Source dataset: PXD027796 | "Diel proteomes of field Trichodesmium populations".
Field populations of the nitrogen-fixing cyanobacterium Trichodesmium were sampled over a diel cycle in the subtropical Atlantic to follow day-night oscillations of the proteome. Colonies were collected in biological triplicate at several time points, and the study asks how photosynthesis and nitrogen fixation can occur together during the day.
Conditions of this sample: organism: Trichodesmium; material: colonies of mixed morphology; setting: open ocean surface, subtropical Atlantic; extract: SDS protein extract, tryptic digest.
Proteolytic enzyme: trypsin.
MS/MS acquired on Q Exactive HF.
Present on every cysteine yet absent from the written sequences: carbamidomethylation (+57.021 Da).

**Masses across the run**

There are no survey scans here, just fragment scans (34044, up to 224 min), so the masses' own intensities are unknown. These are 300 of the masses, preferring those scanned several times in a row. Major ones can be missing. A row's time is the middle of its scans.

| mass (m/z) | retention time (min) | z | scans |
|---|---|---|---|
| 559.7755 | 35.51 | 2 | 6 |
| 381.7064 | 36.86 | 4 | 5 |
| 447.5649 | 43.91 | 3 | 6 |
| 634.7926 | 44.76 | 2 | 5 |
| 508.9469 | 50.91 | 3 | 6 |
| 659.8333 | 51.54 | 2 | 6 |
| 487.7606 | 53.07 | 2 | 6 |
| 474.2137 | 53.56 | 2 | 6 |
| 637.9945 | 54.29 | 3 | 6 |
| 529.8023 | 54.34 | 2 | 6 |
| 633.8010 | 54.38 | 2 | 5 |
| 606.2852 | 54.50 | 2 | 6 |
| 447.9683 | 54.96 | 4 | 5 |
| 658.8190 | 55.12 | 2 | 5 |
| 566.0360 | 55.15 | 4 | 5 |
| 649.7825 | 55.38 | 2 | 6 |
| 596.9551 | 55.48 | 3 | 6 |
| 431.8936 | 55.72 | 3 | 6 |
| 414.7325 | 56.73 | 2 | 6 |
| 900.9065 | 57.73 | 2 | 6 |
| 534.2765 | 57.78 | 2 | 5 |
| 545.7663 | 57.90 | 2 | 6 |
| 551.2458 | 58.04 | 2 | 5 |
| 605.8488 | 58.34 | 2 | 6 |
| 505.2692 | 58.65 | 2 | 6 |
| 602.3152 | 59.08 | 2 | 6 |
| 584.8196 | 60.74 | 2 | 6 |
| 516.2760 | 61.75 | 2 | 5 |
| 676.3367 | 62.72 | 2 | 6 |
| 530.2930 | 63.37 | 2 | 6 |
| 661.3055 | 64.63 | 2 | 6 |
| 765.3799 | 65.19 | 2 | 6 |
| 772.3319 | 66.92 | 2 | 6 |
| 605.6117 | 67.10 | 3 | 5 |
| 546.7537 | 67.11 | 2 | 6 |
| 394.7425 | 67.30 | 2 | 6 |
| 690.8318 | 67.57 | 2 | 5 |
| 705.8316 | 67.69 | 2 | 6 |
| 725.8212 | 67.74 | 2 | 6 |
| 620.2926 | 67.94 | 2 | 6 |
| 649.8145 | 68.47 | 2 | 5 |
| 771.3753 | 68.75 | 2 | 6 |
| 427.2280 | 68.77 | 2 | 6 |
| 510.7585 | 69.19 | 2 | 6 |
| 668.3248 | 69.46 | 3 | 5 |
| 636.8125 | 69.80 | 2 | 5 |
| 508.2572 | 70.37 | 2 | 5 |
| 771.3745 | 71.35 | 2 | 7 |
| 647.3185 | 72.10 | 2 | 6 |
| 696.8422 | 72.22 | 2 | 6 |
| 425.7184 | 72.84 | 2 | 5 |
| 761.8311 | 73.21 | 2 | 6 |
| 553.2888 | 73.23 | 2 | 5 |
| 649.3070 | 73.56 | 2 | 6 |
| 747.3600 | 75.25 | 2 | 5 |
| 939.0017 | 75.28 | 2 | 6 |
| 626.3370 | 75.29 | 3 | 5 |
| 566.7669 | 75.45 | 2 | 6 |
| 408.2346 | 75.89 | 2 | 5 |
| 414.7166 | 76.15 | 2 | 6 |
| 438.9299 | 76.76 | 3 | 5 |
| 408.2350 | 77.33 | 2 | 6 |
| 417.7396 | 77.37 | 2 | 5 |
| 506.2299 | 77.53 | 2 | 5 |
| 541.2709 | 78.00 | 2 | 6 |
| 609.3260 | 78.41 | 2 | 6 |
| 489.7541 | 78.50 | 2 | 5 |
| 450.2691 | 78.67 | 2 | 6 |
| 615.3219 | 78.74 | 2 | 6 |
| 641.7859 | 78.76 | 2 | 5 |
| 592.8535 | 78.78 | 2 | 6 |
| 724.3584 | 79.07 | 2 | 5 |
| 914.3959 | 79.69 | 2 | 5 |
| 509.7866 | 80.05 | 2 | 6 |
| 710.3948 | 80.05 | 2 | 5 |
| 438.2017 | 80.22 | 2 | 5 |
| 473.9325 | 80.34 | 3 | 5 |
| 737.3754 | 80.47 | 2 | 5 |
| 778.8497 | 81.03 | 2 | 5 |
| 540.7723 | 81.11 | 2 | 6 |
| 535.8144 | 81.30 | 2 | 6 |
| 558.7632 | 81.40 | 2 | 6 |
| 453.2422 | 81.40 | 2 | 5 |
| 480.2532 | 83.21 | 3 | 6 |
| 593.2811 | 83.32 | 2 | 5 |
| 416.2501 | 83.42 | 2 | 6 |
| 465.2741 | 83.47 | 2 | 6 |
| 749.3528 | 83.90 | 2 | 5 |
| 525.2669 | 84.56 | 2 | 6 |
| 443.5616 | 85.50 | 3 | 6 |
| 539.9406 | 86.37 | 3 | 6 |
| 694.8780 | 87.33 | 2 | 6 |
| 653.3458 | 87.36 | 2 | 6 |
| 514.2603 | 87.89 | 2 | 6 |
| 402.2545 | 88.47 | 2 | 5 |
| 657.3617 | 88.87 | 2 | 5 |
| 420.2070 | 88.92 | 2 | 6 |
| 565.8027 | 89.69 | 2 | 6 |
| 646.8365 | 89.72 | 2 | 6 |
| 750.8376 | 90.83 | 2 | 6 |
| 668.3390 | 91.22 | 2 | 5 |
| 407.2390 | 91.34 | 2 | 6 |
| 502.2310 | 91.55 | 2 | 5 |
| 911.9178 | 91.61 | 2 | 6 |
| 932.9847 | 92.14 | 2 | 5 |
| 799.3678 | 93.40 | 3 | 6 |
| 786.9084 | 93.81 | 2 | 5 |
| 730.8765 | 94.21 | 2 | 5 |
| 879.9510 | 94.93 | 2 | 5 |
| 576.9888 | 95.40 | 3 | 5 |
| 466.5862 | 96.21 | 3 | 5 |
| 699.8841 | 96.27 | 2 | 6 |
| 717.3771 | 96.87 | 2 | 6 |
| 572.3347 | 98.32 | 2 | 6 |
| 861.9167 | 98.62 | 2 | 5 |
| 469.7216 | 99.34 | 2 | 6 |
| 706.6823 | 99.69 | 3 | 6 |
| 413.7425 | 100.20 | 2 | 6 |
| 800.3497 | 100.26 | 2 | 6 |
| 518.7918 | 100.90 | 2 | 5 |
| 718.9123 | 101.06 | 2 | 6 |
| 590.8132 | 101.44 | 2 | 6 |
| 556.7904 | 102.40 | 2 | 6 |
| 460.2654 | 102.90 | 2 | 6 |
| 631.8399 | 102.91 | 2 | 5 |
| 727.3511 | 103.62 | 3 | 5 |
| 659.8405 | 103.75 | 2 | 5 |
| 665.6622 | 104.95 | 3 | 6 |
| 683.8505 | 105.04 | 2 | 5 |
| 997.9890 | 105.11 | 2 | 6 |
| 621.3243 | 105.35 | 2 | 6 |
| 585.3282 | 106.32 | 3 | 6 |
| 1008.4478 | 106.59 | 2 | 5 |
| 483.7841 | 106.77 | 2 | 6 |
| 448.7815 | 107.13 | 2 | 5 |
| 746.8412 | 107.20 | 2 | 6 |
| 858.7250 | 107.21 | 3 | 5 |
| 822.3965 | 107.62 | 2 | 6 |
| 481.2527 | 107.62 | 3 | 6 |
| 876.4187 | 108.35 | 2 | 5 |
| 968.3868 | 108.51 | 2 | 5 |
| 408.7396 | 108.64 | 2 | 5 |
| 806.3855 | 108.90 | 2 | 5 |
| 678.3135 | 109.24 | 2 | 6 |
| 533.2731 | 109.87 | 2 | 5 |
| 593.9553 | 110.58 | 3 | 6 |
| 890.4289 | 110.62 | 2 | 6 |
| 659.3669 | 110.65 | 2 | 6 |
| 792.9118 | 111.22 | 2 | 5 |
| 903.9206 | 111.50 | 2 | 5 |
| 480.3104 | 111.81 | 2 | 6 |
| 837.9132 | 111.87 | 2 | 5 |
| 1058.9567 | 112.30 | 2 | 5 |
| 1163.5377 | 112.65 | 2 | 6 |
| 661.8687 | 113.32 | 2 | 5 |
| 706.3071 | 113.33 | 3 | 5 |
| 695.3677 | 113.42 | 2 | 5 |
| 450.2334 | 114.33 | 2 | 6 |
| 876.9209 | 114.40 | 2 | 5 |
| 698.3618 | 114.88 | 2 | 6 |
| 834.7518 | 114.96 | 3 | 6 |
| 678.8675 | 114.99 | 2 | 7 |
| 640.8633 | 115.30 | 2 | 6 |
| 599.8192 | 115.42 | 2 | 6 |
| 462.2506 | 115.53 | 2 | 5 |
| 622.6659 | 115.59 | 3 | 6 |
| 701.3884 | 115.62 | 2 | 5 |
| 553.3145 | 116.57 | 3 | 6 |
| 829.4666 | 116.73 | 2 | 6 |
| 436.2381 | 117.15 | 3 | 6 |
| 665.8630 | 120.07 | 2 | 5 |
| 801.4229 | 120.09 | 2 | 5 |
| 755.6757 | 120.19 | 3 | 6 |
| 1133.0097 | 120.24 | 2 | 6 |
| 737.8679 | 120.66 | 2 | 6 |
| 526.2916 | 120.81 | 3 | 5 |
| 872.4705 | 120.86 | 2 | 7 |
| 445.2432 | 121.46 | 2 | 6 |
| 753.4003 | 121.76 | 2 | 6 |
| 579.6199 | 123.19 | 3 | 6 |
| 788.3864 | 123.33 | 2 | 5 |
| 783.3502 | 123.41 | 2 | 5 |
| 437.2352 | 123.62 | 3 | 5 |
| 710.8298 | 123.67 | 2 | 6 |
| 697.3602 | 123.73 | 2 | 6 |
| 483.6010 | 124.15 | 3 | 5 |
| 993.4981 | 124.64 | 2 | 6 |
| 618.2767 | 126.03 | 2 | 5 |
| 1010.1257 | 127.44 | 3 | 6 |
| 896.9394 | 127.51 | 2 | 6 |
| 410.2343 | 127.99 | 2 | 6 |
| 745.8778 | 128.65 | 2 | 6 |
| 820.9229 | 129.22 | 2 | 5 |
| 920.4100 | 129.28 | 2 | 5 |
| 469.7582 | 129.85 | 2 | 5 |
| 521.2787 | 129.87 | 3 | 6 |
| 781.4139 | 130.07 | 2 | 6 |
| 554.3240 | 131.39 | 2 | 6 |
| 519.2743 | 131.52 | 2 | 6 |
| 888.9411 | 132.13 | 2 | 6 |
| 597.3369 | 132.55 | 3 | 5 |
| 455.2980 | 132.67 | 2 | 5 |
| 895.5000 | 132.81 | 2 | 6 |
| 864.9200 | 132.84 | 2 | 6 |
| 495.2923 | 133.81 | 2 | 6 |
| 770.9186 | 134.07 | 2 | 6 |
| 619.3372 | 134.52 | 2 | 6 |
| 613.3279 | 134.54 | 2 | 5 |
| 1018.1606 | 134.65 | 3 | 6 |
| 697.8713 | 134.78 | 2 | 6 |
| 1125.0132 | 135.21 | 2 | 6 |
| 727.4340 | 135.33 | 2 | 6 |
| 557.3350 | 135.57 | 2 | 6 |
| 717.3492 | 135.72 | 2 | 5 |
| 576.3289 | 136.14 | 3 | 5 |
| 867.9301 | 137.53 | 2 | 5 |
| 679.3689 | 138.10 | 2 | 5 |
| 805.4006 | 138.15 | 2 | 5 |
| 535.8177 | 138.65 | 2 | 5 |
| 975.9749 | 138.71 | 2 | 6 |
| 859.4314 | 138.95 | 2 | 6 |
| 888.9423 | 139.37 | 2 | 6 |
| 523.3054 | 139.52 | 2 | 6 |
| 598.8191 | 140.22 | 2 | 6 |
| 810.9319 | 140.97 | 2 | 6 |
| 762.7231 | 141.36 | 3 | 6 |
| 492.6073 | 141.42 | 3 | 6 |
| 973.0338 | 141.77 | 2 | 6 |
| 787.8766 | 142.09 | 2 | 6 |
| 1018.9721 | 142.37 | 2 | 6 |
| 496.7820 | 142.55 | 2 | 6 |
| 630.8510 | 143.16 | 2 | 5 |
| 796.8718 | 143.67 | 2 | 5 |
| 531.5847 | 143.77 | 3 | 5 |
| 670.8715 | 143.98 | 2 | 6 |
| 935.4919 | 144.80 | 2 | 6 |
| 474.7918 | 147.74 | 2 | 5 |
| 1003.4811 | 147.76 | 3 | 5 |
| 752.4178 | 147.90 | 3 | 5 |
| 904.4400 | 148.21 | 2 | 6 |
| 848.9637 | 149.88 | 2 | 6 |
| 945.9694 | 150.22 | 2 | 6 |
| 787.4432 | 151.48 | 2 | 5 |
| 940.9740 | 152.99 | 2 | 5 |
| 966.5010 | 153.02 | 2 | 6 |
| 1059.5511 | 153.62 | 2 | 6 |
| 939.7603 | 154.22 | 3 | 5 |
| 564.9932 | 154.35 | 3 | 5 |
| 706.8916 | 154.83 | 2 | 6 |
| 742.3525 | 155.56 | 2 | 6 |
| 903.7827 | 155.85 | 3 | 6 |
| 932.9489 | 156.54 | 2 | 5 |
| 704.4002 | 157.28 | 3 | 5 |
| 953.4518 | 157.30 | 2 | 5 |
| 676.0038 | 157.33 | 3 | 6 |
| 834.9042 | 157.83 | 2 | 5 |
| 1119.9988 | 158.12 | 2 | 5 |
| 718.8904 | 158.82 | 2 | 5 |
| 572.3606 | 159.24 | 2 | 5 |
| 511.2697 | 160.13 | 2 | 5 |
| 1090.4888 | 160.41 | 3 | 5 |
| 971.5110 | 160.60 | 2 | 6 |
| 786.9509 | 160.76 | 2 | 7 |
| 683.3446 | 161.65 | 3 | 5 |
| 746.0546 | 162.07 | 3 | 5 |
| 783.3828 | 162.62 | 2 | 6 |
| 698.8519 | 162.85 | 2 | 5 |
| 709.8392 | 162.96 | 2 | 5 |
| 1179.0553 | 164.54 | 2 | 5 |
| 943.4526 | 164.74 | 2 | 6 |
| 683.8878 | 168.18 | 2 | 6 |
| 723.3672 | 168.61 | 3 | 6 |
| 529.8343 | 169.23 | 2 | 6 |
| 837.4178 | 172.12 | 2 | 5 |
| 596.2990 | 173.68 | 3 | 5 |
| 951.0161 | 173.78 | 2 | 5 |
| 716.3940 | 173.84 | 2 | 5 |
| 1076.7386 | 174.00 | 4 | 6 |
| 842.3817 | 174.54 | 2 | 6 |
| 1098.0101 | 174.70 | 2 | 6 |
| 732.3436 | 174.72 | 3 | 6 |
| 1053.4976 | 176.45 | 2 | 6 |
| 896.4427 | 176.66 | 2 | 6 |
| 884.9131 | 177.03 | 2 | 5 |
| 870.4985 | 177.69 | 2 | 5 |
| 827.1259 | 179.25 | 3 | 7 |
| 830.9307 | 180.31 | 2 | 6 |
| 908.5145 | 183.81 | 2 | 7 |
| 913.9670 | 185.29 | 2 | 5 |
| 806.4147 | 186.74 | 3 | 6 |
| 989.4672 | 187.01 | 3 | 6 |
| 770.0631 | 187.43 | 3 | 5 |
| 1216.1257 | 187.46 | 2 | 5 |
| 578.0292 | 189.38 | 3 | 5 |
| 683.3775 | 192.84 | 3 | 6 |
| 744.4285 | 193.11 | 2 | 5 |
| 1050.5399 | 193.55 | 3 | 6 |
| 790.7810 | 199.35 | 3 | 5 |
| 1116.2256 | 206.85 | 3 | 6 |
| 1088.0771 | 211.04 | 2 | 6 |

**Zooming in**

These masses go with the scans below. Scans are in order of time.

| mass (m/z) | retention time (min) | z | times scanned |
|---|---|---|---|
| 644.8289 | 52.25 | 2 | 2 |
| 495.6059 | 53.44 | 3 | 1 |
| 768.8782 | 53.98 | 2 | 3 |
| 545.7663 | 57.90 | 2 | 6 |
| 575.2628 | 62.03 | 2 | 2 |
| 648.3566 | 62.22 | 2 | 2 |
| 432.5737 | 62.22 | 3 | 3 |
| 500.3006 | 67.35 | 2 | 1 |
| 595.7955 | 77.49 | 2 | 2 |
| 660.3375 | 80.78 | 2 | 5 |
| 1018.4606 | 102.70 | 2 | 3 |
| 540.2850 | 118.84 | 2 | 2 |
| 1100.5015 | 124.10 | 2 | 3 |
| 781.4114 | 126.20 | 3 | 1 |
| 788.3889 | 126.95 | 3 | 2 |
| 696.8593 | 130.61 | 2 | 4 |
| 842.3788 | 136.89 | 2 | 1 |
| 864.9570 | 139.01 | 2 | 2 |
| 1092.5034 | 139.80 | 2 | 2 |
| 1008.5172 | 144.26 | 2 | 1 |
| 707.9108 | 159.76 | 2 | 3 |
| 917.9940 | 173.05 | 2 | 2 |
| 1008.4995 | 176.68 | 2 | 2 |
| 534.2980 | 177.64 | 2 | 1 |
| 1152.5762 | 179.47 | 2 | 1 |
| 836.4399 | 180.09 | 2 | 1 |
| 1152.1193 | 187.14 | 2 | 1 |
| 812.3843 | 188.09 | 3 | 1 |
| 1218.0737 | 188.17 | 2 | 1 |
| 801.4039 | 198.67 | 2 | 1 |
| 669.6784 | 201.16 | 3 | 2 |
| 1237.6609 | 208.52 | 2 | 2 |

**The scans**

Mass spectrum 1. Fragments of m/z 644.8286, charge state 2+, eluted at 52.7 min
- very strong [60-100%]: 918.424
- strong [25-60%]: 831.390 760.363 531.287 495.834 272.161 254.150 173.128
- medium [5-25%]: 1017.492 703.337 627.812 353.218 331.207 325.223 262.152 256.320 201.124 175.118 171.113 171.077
Identified fragments:
b2	171.113
internal TV-CO	173.128
y1	175.118
internal TV	201.124
b3-H2O	254.150
b3	272.161
y3	331.207
b4-H2O	353.218
y5	531.287
y7	703.337
y8	760.363
y9	831.390
y10	918.424
y11	1017.492
Suggested sequence: VATVSAGGDAEVGR (confidence 99%)

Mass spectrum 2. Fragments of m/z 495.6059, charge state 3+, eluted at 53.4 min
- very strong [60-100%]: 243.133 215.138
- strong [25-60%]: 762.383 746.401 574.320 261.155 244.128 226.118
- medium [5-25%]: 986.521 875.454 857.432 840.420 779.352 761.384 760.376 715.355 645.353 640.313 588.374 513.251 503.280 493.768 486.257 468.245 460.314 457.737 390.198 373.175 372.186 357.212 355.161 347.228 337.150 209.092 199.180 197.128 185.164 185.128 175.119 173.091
Identified fragments:
y3	347.228
b8-NH3^2	372.186
y4	460.314
y9^2	493.768
b10^2	513.251
y5	588.374
b8	760.376
y9	986.521
Suggested sequence: AADKISSSHQISLK (confidence 75%)

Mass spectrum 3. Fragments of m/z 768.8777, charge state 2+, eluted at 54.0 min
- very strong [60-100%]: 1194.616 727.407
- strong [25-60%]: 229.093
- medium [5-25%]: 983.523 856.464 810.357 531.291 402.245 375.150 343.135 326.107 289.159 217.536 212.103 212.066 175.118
Identified fragments:
y1	175.118
b2-NH3	212.066
internal NP	212.103
b2	229.093
y2	289.159
b3-NH3	326.107
b3	343.135
y3	402.245
y4	531.291
y6	727.407
y8	983.523
y10	1194.616
Suggested sequence: NNNPNQQPVELNR (confidence 99%)

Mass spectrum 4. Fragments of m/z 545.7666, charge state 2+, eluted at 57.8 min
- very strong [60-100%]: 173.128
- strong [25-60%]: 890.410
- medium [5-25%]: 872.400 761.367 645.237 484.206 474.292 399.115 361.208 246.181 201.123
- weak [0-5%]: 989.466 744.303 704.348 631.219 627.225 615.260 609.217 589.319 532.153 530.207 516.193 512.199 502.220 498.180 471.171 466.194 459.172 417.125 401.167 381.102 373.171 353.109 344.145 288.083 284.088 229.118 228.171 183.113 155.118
Identified fragments:
a2	173.128
b2-H2O	183.113
b2	201.123
y2-H2O	228.171
internal VE	229.118
y2	246.181
internal GDD	288.083
internal DDI	344.145
y3	361.208
internal VEGD	401.167
internal EGDD	417.125
internal DDID	459.172
y4	474.292
b5-H2O	484.206
y5	589.319
y6	704.348
y7	761.367
y8-H2O	872.400
y8	890.410
Suggested sequence: TVEGDDIDVK (confidence 99%)

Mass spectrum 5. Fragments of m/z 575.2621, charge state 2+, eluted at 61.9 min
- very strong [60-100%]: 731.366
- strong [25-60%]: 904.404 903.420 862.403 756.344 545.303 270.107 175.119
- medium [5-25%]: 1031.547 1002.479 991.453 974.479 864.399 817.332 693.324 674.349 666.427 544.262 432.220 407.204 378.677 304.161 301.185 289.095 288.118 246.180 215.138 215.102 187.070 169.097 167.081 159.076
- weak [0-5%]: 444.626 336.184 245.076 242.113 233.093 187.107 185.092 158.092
Identified fragments:
y1-NH3	158.092
b2	159.076
y1	175.119
internal GE	187.070
b3-H2O	270.107
b3	288.118
y2	304.161
y3	432.220
y4	545.303
y5	674.349
y6	731.366
y7	862.403
y8	991.453
Suggested sequence: GTEMGELQER (confidence 99%)

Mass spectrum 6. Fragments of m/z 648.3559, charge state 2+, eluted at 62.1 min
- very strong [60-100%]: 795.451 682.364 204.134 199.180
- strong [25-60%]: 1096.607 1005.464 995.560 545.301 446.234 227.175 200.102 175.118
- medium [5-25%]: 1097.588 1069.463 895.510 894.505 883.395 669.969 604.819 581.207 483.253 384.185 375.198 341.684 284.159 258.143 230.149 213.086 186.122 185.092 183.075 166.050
Identified fragments:
y1	175.118
b2-NH3	183.075
b2	200.102
y6^2	341.684
y3	375.198
b4-H2O	384.185
y4	446.234
b5-H2O	483.253
y5	545.301
y6	682.364
y7	795.451
y8	894.505
y9	995.560
y10	1096.607
Suggested sequence: AQTTVLHVAAER (confidence 99%)

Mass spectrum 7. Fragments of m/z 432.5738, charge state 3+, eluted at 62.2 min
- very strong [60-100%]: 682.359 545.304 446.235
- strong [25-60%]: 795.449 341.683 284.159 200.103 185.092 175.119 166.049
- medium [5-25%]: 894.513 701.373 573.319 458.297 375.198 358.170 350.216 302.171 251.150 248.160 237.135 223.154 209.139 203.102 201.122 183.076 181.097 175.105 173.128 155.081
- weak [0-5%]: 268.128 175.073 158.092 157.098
The same neutral mass as scan 6, in a different charge state and at about the same time. Recurring here: scan 6's y1, y3, y4, y5, y6, y6^2, y7 and y8.
Identified fragments:
y1-NH3	158.092
internal TV-CO	173.128
y1	175.119
b2-NH3	183.076
internal TT-H2O	185.092
b2	200.103
internal TV	201.122
internal TT	203.102
internal HV-CO	209.139
internal LH-CO	223.154
internal HV	237.135
internal LH	251.150
internal TTV-H2O	284.159
internal TTV	302.171
y6^2	341.683
internal VLH	350.216
y3-NH3	358.170
y3	375.198
y4	446.235
y5	545.304
y6	682.359
y7	795.449
y8	894.513
Suggested sequence: AQTTVLHVAAER (confidence 99%)

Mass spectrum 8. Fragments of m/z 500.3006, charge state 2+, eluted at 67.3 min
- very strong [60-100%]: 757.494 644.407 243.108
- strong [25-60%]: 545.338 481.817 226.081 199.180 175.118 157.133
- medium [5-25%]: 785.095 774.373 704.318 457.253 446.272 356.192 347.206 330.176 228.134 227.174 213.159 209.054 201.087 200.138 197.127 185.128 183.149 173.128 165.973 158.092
Identified fragments:
y1-NH3	158.092
y1	175.118
internal IV	213.159
b2-NH3	226.081
b2	243.108
y3-NH3	330.176
y3	347.206
b3	356.192
y4	446.272
y5	545.338
y6	644.407
y7	757.494
Suggested sequence: NQIVVVATR (confidence 99%)

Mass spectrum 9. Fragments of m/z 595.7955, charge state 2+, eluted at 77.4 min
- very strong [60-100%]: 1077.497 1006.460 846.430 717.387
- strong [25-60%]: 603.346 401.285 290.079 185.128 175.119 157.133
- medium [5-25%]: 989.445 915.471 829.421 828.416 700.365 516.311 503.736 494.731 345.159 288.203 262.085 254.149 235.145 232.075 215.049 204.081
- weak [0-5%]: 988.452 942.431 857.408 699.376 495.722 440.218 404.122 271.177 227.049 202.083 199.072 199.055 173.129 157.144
Identified fragments:
a2	157.133
y1	175.119
b2	185.128
internal AC-CO	204.081
internal AC	232.075
internal CE-CO	262.085
internal CE	290.079
b3	345.159
internal CEN	404.122
y8-H2O^2	494.731
y8^2	503.736
y5	603.346
y6-H2O	699.376
y6-NH3	700.365
y6	717.387
y7-H2O	828.416
y7	846.430
y8-H2O	988.452
y8	1006.460
y9	1077.497
Suggested sequence: LACENTDLVR (confidence 95%)

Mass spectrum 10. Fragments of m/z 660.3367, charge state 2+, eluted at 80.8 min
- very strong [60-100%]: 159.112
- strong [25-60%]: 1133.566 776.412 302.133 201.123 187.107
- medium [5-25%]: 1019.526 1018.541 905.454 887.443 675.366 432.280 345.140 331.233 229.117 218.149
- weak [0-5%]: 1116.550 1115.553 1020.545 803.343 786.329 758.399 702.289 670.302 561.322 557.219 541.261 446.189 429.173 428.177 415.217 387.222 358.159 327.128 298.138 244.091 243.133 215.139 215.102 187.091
Identified fragments:
a2	159.112
b2	187.107
y2-NH3	201.123
internal VD	215.102
internal TI	215.139
y2	218.149
internal DL	229.117
internal LE	243.133
internal NE	244.091
b3	302.133
internal ETN-H2O	327.128
y3	331.233
internal ETN	345.140
internal DLE	358.159
a4	387.222
b4	415.217
y4	432.280
internal TNET	446.189
y5	561.322
y6	675.366
y7-H2O	758.399
y7	776.412
y8-H2O	887.443
y8	905.454
y9	1018.541
y10-H2O	1115.553
y10	1133.566
Suggested sequence: SVDLETNETIAK (confidence 99%)

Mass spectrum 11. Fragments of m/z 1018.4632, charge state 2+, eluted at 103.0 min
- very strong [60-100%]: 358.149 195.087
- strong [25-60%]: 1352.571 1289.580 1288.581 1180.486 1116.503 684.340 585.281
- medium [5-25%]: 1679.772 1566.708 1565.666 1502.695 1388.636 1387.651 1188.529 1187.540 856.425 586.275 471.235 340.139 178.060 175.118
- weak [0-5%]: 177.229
Identified fragments:
y1	175.118
b2	195.087
b3-H2O	340.139
b3	358.149
b4	471.235
b5	585.281
b6	684.340
b8	856.425
y9	1180.486
y11-CH4SO	1288.581
y11-CH4SO iso1	1289.580
y11	1352.571
y12-CH4SO	1387.651
y13	1565.666
Suggested sequence: GHYLNVTAPTCEEM(ox)LER (confidence 90%)

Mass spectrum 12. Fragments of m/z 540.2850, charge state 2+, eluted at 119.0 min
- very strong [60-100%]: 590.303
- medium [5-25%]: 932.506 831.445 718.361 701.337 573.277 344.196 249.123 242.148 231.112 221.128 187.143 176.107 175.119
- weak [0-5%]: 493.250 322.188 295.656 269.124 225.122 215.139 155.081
Identified fragments:
internal PG	155.081
y1	175.119
internal TL-CO	187.143
internal TL	215.139
a2	221.128
b2-H2O	231.112
internal LQ	242.148
b2	249.123
internal PGN	269.124
y5^2	295.656
y2	322.188
b3-H2O	344.196
y4	493.250
y5-NH3	573.277
y5	590.303
y6-NH3	701.337
y6	718.361
y7	831.445
Suggested sequence: FTLQPGNFR (confidence 99%)

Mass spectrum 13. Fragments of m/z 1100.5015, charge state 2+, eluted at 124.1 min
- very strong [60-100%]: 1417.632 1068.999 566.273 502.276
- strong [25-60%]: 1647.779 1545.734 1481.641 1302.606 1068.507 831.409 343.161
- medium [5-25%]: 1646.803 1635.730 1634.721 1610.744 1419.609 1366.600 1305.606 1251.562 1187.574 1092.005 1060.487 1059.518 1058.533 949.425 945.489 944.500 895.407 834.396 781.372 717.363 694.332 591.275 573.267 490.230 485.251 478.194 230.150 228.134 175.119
Identified fragments:
y1	175.119
b3	228.134
b4	343.161
b5	490.230
y4-CH4SO	502.276
y4	566.273
b6-H2O	573.267
b6	591.275
y5	694.332
y6-CH4SO	717.363
y6	781.372
y7-CH4SO	831.409
b8	834.396
y7	895.407
b9	949.425
y9-CH4SO	1058.533
p-CH4SO^2	1068.507
p-CH4SO^2 iso1	1068.999
y10-CH4SO	1187.574
y10	1251.562
y11-CH4SO	1302.606
b12	1305.606
y11	1366.600
y12-CH4SO	1417.632
y12	1481.641
y13-CH4SO	1545.734
b15	1634.721
b15 iso1	1635.730
Suggested sequence: GGLDFTKDDENINSQPFM(ox)R (confidence 99%)

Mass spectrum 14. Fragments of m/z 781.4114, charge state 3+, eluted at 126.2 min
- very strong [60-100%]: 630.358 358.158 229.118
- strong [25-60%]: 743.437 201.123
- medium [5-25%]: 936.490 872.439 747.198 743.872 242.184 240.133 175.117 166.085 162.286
Identified fragments:
y1	175.117
a2	201.123
b2	229.118
internal LK	242.184
b3	358.158
y6	630.358
y7	743.437
y13^2	743.872
y16^2	872.439
y17^2	936.490
Suggested sequence: VEELKGSLNNEEEKIGADIVR (confidence 90%)

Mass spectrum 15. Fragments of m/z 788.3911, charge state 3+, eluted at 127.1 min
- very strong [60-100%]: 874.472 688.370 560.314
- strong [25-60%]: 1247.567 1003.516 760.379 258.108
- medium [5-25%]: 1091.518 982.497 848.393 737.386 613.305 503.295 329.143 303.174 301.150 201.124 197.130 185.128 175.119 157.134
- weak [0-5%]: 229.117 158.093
Identified fragments:
y1-NH3	158.093
y1	175.119
internal SI	201.124
internal DL	229.117
b3	258.108
a4	301.150
y2	303.174
b4	329.143
y4	503.295
y5	560.314
b7	613.305
y6	688.370
b8	760.379
y8	874.472
y18^2	982.497
y9	1003.516
b13	1247.567
Suggested sequence: AADAAGRFPSTSDLESVQGSIQR (confidence 99%)

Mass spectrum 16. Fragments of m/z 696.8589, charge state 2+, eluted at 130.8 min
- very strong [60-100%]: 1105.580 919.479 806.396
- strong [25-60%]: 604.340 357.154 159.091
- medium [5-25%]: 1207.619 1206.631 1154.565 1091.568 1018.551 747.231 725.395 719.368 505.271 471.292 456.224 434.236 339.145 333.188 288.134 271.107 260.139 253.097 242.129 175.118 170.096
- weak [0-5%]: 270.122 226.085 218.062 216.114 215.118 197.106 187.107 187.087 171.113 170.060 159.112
Identified fragments: no assignments
Suggested sequence: no peptide assigned

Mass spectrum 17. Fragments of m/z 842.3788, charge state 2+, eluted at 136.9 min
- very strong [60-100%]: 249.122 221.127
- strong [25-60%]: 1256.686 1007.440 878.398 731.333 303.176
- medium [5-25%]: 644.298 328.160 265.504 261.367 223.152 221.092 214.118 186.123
Identified fragments:
a2	221.127
b2	249.122
y3	303.176
y6	644.298
y7	731.333
y8	878.398
y9	1007.440
Suggested sequence: TFVDDVEFSPEDAGR (confidence 90%)

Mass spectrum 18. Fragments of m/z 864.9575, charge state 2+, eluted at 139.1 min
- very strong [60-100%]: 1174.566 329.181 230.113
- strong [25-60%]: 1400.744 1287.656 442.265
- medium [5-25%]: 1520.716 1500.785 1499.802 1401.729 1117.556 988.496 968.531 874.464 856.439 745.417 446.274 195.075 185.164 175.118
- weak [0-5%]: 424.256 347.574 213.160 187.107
Identified fragments:
y1	175.118
internal VI-CO	185.164
internal VI	213.160
b2	230.113
b3	329.181
b4-H2O	424.256
b4	442.265
y4	446.274
y7	745.417
p-NH3^2	856.439
y8	874.464
y9	988.496
y10	1117.556
y11	1174.566
y12	1287.656
y13	1400.744
y14	1499.802
Suggested sequence: TQVILGENEGIESALR (confidence 90%); alternatively TQVLLGENEGIESALR (confidence 10%)
These differ only by I and L, which have the same mass.

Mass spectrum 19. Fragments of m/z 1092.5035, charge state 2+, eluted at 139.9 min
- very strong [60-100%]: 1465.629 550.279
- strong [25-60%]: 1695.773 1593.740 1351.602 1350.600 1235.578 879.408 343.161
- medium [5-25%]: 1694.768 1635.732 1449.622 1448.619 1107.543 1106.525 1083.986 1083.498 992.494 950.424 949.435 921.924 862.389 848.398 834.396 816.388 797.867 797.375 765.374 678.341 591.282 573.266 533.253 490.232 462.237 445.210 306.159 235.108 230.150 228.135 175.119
Compared with scan 13, the neutral mass is about 16.00 Da lighter. Shared peaks include that scan's b3, b4, b5, b6, b8, b9 and y1. Shifted by that mass: scan 13's y4 to 550.279, y5 to 678.341, y6 to 765.374, y7 to 879.408, y10 to 1235.578.
Identified fragments:
y1	175.119
b3	228.135
internal TK	230.150
y2	306.159
b4	343.161
a5	462.237
b5	490.232
y4-NH3	533.253
y4	550.279
b6-H2O	573.266
b6	591.282
y5	678.341
y6	765.374
y13^2	797.375
b8-H2O	816.388
b8	834.396
y7-NH3	862.389
y7	879.408
b9	949.435
y8	992.494
p-H2O^2	1083.498
p-NH3^2	1083.986
y9	1106.525
y10	1235.578
y11	1350.600
y11 iso1	1351.602
y12-NH3	1448.619
y12-NH3 iso1	1449.622
y12	1465.629
y13	1593.740
y14	1694.768
y14 iso1	1695.773
Suggested sequence: GGLDFTKDDENINSQPFMR (confidence 99%)

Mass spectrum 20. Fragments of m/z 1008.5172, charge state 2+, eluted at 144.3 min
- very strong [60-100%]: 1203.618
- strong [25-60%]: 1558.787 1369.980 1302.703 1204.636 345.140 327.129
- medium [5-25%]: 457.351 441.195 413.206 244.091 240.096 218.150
Identified fragments:
y2	218.150
b2	244.091
b3-H2O	327.129
b3	345.140
b4-NH3	441.195
y12	1203.618
y13	1302.703
y15	1558.787
Suggested sequence: QDTIQQVEINATEAGSLAK (confidence 90%)

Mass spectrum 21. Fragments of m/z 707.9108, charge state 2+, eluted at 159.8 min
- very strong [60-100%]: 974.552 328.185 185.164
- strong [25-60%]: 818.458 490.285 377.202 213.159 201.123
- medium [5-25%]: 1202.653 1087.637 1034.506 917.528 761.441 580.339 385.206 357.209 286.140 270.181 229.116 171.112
Identified fragments:
internal IG	171.112
a2	185.164
internal LD-CO	201.123
b2	213.159
internal LD	229.116
internal IGV	270.181
internal DIG	286.140
b3	328.185
y3	377.202
internal DIGV	385.206
y4	490.285
y7	761.441
y8	818.458
y9	917.528
y10	974.552
y11	1087.637
y12	1202.653
Suggested sequence: VLDIGVGTGLLTEK (confidence 99%)

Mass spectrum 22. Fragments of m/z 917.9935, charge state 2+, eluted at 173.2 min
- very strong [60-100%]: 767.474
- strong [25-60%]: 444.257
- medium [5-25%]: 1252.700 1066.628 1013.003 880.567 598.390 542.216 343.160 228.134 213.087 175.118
Identified fragments:
y1	175.118
internal PD	213.087
b2	228.134
y4	444.257
internal PDGSGQ	542.216
y7	767.474
y8	880.567
y9	1066.628
Suggested sequence: LNPDGSGQWIPLIPATR (confidence 90%)

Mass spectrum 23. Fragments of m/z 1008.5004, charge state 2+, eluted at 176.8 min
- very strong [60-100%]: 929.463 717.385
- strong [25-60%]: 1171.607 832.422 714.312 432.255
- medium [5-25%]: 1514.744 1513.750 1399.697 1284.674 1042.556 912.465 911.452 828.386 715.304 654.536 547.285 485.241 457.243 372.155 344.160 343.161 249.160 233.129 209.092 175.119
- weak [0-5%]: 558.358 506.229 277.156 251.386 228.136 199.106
Identified fragments:
y1	175.119
a2	199.106
b2-H2O	209.092
internal LN	228.136
internal YL-CO	249.160
internal YL	277.156
internal LND	343.161
b3-H2O	372.155
y4	432.255
b4-H2O	485.241
y5	547.285
b6-H2O	714.312
b6-NH3	715.304
y7	717.385
b7-NH3	828.386
y8	832.422
y9-H2O	911.452
y9	929.463
y10	1042.556
y11	1171.607
y12	1284.674
y13	1399.697
y14	1513.750
Suggested sequence: EPYLNDLELPS(fo)GLDSGLR (confidence 90%)

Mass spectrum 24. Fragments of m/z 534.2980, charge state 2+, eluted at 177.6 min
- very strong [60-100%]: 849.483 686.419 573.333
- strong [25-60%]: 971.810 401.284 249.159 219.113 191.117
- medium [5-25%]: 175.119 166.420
Identified fragments:
y1	175.119
a2	191.117
b2	219.113
y3	401.284
y5	573.333
y6	686.419
y7	849.483
Suggested sequence: AFYIGDLLR (confidence 99%)

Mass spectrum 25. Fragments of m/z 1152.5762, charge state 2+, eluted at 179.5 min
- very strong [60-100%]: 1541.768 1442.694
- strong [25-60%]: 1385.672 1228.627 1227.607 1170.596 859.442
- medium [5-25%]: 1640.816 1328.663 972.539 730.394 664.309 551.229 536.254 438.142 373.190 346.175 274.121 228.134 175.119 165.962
Identified fragments:
y1	175.119
b2	228.134
internal CL	274.121
b3-H2O	373.190
internal NYC	438.142
internal YCLV	536.254
b4	551.229
b5	664.309
y7	730.394
y8	859.442
y11	1170.596
y12	1227.607
y13	1328.663
y14	1385.672
y15	1442.694
y16	1541.768
y17	1640.816
Suggested sequence: INYCLVVGGTGPVDEWGIAGAR (confidence 99%)

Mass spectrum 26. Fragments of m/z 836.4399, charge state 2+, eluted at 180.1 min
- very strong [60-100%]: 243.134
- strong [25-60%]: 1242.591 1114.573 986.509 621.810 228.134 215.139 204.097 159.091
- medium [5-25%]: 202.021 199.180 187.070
Identified fragments:
imm. W	159.091
y2-NH3	187.070
y2	204.097
a2	215.139
internal VQ	228.134
b2	243.134
b11^2	621.810
b9	986.509
b10	1114.573
b11	1242.591
Suggested sequence: LEGSWADKVQQIINA (confidence 90%)

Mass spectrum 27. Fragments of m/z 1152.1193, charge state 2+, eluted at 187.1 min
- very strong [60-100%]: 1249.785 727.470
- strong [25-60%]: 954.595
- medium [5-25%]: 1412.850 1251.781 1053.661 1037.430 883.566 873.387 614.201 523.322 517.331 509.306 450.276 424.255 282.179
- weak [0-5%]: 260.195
Identified fragments:
y2	260.195
internal PIA	282.179
internal PVVAG	424.255
y5	517.331
internal PVVAGV	523.322
y7	727.470
y9	883.566
y10	954.595
b9-NH3	1037.430
y11	1053.661
y13	1249.785
y14	1412.850
Suggested sequence: IFSEGNNEYPVVAGVPIASVLK (confidence 90%)

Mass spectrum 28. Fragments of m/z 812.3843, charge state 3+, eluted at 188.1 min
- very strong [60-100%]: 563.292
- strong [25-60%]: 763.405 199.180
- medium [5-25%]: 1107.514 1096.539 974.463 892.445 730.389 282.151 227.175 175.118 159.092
Identified fragments:
y1	175.118
a2	199.180
b2	227.175
y4^2	282.151
y4	563.292
y6	763.405
y7	892.445
y9	1096.539
Suggested sequence: LLDSEEYLDNFGFETVPYQR (confidence 90%)

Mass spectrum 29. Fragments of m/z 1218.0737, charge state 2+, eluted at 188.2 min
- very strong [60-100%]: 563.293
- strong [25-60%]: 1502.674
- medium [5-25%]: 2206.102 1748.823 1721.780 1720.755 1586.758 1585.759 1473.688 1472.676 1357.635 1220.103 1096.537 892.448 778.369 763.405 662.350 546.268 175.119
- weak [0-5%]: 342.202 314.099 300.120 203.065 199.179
The same neutral mass as scan 28, in a different charge state and at about the same time. Recurring here: that scan's y1, y4, y6, y7 and y9.
Identified fragments:
y1	175.119
a2	199.179
internal DS	203.065
b3	342.202
y4-NH3	546.268
y4	563.293
y6	763.405
y7	892.448
y9	1096.537
y12	1472.676
y12 iso1	1473.688
y13	1585.759
y14	1748.823
Suggested sequence: LLDSEEYLDNFGFETVPYQR (confidence 99%)

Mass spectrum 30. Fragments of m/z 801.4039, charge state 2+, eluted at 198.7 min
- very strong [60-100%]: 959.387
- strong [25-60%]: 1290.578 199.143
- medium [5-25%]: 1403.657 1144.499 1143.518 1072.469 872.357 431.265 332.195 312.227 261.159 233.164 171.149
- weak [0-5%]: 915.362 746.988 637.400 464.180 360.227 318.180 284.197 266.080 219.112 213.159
Identified fragments: no assignments
Suggested sequence: no peptide assigned

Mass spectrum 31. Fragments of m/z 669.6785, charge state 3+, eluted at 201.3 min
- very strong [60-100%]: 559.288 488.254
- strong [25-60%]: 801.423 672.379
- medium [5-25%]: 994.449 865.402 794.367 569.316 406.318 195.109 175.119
Identified fragments:
y1	175.119
y5	488.254
y6	559.288
y7	672.379
b7	794.367
y8	801.423
b8	865.402
b9	994.449
Suggested sequence: AVM(ox)EYLAAEVLELAGNAAR (confidence 90%)

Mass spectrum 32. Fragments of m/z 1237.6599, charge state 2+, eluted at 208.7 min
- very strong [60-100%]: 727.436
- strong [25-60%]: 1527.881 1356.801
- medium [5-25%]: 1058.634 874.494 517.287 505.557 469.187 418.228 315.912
Identified fragments:
y4	418.228
b4-H2O	469.187
y7	727.436
y8	874.494
y10	1058.634
y13	1356.801
Suggested sequence: EIEDAYNLGINAIALFPLVAEAK (confidence 60%)

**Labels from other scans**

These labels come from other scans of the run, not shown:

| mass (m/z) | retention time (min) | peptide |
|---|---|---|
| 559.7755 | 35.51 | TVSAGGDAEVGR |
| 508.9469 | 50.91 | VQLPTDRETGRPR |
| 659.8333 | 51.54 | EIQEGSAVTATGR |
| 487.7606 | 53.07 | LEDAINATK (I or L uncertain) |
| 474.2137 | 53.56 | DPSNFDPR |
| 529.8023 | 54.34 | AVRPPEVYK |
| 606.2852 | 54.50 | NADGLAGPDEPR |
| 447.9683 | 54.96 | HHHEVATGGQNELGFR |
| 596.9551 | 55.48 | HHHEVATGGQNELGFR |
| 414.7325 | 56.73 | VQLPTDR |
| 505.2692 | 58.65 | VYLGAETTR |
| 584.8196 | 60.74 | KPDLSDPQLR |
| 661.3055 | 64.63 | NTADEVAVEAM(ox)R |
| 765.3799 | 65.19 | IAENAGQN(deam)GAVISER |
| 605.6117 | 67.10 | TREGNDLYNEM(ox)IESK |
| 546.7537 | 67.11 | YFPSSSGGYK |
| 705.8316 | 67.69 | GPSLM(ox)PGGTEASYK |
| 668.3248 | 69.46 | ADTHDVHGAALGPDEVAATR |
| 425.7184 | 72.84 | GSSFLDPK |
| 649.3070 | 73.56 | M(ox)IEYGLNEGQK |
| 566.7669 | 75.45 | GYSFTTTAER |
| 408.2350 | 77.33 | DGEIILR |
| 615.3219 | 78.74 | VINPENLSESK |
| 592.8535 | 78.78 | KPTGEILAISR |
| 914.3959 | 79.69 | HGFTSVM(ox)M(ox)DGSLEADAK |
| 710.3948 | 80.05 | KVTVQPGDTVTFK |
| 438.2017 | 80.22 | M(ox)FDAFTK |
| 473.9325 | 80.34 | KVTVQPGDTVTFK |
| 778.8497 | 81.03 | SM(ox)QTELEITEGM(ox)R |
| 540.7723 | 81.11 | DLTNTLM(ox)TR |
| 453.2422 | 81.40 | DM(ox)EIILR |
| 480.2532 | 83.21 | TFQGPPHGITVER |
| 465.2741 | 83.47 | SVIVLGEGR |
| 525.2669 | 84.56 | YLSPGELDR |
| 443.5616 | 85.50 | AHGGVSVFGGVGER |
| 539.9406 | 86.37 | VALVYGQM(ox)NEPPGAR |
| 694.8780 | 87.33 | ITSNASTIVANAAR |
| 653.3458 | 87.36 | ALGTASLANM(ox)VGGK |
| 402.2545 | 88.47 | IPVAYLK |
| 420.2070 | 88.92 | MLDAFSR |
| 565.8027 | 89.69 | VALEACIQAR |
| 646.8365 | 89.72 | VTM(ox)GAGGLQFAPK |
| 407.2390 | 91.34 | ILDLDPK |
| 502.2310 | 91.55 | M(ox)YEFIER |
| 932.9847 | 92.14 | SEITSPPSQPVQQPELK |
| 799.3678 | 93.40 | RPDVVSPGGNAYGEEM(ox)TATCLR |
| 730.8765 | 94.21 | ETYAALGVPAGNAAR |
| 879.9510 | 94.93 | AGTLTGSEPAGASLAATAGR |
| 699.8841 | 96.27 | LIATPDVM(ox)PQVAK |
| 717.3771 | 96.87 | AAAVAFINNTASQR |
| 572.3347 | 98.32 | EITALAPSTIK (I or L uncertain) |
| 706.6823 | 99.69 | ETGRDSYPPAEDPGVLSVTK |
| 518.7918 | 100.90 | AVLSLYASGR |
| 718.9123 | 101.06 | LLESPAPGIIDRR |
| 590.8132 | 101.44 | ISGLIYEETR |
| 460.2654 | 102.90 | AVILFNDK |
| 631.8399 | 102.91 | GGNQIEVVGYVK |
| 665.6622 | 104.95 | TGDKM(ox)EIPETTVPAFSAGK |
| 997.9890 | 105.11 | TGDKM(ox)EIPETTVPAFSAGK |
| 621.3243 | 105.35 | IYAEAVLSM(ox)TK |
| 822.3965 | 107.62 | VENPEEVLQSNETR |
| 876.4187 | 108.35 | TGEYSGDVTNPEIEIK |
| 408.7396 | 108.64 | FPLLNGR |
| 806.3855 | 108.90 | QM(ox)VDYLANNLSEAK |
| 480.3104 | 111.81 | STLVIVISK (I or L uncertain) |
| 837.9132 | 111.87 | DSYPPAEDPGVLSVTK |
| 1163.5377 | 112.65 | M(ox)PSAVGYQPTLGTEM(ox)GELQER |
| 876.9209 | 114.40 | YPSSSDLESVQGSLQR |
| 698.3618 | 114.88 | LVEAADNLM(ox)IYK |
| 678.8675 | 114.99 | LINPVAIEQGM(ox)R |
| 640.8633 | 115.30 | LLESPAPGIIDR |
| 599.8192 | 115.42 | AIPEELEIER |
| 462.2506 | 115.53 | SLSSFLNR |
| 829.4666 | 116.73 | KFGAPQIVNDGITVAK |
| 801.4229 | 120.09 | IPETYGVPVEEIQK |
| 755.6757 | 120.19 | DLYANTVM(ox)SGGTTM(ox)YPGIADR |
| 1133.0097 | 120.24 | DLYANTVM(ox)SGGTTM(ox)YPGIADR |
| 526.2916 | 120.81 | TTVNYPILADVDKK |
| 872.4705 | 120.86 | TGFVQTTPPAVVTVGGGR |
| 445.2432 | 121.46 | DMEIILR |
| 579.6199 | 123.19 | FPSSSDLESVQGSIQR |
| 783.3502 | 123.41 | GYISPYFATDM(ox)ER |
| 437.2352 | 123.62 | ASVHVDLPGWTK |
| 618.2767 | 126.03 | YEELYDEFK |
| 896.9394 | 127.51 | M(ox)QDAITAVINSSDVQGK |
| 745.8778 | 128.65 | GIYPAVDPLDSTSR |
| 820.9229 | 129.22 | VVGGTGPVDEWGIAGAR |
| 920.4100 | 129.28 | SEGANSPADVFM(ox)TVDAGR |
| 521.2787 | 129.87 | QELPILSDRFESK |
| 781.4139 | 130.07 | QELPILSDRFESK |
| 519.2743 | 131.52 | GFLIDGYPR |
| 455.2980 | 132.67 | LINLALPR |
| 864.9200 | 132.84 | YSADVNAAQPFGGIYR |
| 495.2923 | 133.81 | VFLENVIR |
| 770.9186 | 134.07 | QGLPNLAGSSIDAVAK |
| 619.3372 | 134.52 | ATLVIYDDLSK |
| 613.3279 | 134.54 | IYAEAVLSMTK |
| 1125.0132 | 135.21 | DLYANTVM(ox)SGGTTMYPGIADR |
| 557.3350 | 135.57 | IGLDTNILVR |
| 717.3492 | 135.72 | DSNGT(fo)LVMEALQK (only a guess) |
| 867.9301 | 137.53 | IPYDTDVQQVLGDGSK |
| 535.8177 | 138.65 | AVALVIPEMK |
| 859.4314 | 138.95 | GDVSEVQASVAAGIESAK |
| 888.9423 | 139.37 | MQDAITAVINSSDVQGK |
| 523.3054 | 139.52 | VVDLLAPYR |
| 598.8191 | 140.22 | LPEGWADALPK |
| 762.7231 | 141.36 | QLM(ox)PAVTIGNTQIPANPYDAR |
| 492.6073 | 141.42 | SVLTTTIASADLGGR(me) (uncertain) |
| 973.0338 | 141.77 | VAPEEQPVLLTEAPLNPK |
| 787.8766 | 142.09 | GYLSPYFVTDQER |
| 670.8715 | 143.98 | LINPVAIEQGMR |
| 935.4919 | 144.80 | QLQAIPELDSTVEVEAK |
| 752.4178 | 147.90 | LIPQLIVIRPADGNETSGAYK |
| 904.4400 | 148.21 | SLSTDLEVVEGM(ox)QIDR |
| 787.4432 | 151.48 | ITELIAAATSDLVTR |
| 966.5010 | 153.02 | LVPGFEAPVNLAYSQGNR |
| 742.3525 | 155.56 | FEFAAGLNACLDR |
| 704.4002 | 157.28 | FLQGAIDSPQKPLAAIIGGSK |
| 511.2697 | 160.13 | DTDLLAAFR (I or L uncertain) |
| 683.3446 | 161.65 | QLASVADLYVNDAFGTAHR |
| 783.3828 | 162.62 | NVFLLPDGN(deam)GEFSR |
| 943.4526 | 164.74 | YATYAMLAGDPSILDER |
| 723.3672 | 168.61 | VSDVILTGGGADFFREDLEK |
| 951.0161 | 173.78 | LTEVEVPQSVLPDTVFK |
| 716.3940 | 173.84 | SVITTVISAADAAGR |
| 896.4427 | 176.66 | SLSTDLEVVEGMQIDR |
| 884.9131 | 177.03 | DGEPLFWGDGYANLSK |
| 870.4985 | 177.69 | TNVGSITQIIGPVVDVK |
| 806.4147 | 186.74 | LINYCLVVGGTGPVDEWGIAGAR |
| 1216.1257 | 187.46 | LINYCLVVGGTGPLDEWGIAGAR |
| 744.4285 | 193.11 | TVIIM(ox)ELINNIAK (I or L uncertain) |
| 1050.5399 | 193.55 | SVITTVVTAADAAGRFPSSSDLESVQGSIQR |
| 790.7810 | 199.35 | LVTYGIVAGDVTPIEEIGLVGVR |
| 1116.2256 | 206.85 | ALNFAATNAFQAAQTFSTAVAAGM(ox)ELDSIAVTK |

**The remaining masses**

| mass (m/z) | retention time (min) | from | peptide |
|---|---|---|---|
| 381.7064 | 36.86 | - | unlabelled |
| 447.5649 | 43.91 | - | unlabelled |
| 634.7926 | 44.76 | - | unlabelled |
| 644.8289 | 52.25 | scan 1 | VATVSAGGDAEVGR |
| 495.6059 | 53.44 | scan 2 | AADKISSSHQISLK (uncertain) |
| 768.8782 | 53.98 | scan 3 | NNNPNQQPVELNR |
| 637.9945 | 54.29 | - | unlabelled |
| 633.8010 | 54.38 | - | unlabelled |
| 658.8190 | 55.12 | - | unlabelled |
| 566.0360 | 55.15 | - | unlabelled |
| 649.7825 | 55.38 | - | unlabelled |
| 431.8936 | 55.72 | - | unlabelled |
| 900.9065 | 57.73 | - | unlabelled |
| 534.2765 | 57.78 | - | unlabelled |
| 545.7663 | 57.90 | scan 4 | TVEGDDIDVK |
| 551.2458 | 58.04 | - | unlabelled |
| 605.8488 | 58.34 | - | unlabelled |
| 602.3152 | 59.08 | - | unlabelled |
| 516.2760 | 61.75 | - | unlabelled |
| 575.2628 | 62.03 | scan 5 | GTEMGELQER |
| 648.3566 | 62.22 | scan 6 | AQTTVLHVAAER |
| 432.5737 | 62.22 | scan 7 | AQTTVLHVAAER |
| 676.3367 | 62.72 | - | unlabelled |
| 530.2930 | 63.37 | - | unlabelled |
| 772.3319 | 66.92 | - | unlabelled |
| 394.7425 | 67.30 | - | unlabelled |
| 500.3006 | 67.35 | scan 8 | NQIVVVATR |
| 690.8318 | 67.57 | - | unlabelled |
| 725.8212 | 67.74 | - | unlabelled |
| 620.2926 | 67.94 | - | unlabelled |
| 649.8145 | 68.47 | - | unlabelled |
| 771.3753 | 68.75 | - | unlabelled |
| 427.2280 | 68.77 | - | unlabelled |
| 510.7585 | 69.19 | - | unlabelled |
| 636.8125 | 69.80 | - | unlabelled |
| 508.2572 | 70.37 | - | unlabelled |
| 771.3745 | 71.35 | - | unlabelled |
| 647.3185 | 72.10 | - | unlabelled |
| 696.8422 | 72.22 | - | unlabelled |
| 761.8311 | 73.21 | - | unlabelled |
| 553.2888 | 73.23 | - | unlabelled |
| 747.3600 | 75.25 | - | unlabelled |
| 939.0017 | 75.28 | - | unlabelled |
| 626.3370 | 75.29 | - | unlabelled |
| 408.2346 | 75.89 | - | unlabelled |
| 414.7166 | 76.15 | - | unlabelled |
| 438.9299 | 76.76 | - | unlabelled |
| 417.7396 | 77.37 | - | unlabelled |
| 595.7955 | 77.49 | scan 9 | LACENTDLVR |
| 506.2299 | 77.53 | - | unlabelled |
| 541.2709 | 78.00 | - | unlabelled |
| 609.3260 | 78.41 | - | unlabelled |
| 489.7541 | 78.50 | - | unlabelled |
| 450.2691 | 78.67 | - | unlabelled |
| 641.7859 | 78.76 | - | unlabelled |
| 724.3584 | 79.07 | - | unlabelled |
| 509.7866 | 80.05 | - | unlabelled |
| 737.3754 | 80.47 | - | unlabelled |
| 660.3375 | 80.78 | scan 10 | SVDLETNETIAK |
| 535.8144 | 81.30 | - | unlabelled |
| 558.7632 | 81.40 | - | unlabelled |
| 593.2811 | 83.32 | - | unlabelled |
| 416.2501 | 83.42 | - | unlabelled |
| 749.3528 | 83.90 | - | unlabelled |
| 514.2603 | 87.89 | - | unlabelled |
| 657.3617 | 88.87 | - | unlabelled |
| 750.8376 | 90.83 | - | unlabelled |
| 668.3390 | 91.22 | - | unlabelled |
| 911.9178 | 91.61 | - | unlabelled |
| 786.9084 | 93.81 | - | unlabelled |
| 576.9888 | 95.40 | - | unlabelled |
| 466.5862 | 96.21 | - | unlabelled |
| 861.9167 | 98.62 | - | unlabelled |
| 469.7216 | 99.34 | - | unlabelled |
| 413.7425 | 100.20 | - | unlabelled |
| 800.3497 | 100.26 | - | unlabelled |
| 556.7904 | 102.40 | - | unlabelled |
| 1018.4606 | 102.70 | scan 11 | GHYLNVTAPTCEEM(ox)LER |
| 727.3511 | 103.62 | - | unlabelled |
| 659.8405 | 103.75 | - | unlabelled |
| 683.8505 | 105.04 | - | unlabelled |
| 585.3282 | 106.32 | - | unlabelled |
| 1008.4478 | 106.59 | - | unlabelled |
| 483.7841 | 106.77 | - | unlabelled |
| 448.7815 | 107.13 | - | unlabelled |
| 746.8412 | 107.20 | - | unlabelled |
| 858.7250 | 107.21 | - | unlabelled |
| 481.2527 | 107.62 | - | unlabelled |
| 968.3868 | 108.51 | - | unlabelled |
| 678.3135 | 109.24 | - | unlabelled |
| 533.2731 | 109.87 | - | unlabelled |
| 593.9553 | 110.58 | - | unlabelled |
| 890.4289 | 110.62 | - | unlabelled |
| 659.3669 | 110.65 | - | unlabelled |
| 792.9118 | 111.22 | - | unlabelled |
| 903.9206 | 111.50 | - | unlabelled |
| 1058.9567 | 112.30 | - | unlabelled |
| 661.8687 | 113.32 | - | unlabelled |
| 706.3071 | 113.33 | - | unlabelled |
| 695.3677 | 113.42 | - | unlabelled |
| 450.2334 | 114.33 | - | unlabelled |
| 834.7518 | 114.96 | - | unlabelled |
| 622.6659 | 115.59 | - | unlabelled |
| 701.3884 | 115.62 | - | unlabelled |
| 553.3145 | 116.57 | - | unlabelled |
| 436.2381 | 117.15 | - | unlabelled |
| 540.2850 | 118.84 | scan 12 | FTLQPGNFR |
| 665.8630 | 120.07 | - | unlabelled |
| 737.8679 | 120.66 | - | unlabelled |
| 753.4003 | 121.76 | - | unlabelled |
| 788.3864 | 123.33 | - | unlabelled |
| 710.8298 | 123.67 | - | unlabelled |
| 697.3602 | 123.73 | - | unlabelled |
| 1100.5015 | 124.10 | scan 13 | GGLDFTKDDENINSQPFM(ox)R |
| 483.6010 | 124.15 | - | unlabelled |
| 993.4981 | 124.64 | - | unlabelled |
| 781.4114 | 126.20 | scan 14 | VEELKGSLNNEEEKIGADIVR |
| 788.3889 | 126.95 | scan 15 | AADAAGRFPSTSDLESVQGSIQR |
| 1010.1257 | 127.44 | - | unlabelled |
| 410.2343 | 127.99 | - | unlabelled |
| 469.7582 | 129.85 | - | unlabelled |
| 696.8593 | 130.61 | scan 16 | unlabelled |
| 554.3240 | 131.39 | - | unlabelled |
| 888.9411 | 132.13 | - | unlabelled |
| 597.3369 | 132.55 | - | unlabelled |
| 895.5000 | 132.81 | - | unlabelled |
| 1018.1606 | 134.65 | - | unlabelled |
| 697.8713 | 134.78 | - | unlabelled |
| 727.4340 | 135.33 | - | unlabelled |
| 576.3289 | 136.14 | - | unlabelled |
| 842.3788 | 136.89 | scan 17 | TFVDDVEFSPEDAGR |
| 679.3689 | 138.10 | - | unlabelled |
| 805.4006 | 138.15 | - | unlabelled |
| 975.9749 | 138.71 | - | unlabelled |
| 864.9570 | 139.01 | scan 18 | TQVILGENEGIESALR |
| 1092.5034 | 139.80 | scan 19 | GGLDFTKDDENINSQPFMR |
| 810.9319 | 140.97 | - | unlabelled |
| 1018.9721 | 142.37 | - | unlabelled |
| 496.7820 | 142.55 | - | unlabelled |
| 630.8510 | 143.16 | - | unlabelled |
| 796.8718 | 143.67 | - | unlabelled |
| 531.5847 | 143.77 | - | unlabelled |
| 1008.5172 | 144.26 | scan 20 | QDTIQQVEINATEAGSLAK |
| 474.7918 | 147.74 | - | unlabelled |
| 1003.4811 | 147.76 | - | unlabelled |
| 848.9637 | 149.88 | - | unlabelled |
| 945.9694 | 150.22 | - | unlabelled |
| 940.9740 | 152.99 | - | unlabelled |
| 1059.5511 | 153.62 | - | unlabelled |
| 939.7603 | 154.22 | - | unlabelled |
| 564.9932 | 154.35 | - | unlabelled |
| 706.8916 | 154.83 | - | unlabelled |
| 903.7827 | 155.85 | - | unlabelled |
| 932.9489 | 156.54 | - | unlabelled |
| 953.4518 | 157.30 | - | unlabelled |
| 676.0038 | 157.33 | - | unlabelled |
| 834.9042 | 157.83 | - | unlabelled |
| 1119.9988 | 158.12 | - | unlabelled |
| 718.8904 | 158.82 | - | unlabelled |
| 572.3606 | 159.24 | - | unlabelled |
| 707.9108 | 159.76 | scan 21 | VLDIGVGTGLLTEK |
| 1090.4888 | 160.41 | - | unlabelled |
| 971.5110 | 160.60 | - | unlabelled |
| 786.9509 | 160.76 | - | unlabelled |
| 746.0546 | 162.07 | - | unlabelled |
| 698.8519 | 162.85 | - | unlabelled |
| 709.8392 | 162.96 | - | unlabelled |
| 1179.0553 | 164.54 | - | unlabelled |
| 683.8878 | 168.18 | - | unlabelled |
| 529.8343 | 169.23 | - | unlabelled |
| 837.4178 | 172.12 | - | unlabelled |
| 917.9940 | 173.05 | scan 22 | LNPDGSGQWIPLIPATR |
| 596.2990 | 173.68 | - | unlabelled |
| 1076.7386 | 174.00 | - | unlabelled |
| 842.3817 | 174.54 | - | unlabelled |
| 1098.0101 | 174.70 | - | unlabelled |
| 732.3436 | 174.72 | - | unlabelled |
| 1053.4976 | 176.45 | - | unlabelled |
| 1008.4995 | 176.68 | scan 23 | EPYLNDLELPS(fo)GLDSGLR |
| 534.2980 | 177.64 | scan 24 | AFYIGDLLR |
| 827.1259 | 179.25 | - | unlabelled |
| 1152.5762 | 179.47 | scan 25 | INYCLVVGGTGPVDEWGIAGAR |
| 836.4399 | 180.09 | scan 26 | LEGSWADKVQQIINA |
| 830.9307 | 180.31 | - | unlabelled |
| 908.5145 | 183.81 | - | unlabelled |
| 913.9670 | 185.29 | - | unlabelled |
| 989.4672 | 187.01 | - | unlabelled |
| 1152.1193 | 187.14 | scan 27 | IFSEGNNEYPVVAGVPIASVLK |
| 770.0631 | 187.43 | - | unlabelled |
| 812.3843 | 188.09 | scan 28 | LLDSEEYLDNFGFETVPYQR |
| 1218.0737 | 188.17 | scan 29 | LLDSEEYLDNFGFETVPYQR |
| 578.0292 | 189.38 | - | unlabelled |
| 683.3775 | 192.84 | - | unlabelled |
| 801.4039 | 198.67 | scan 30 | unlabelled |
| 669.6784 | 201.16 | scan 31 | AVM(ox)EYLAAEVLELAGNAAR |
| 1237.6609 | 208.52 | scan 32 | EIEDAYNLGINAIALFPLVAEAK (uncertain) |
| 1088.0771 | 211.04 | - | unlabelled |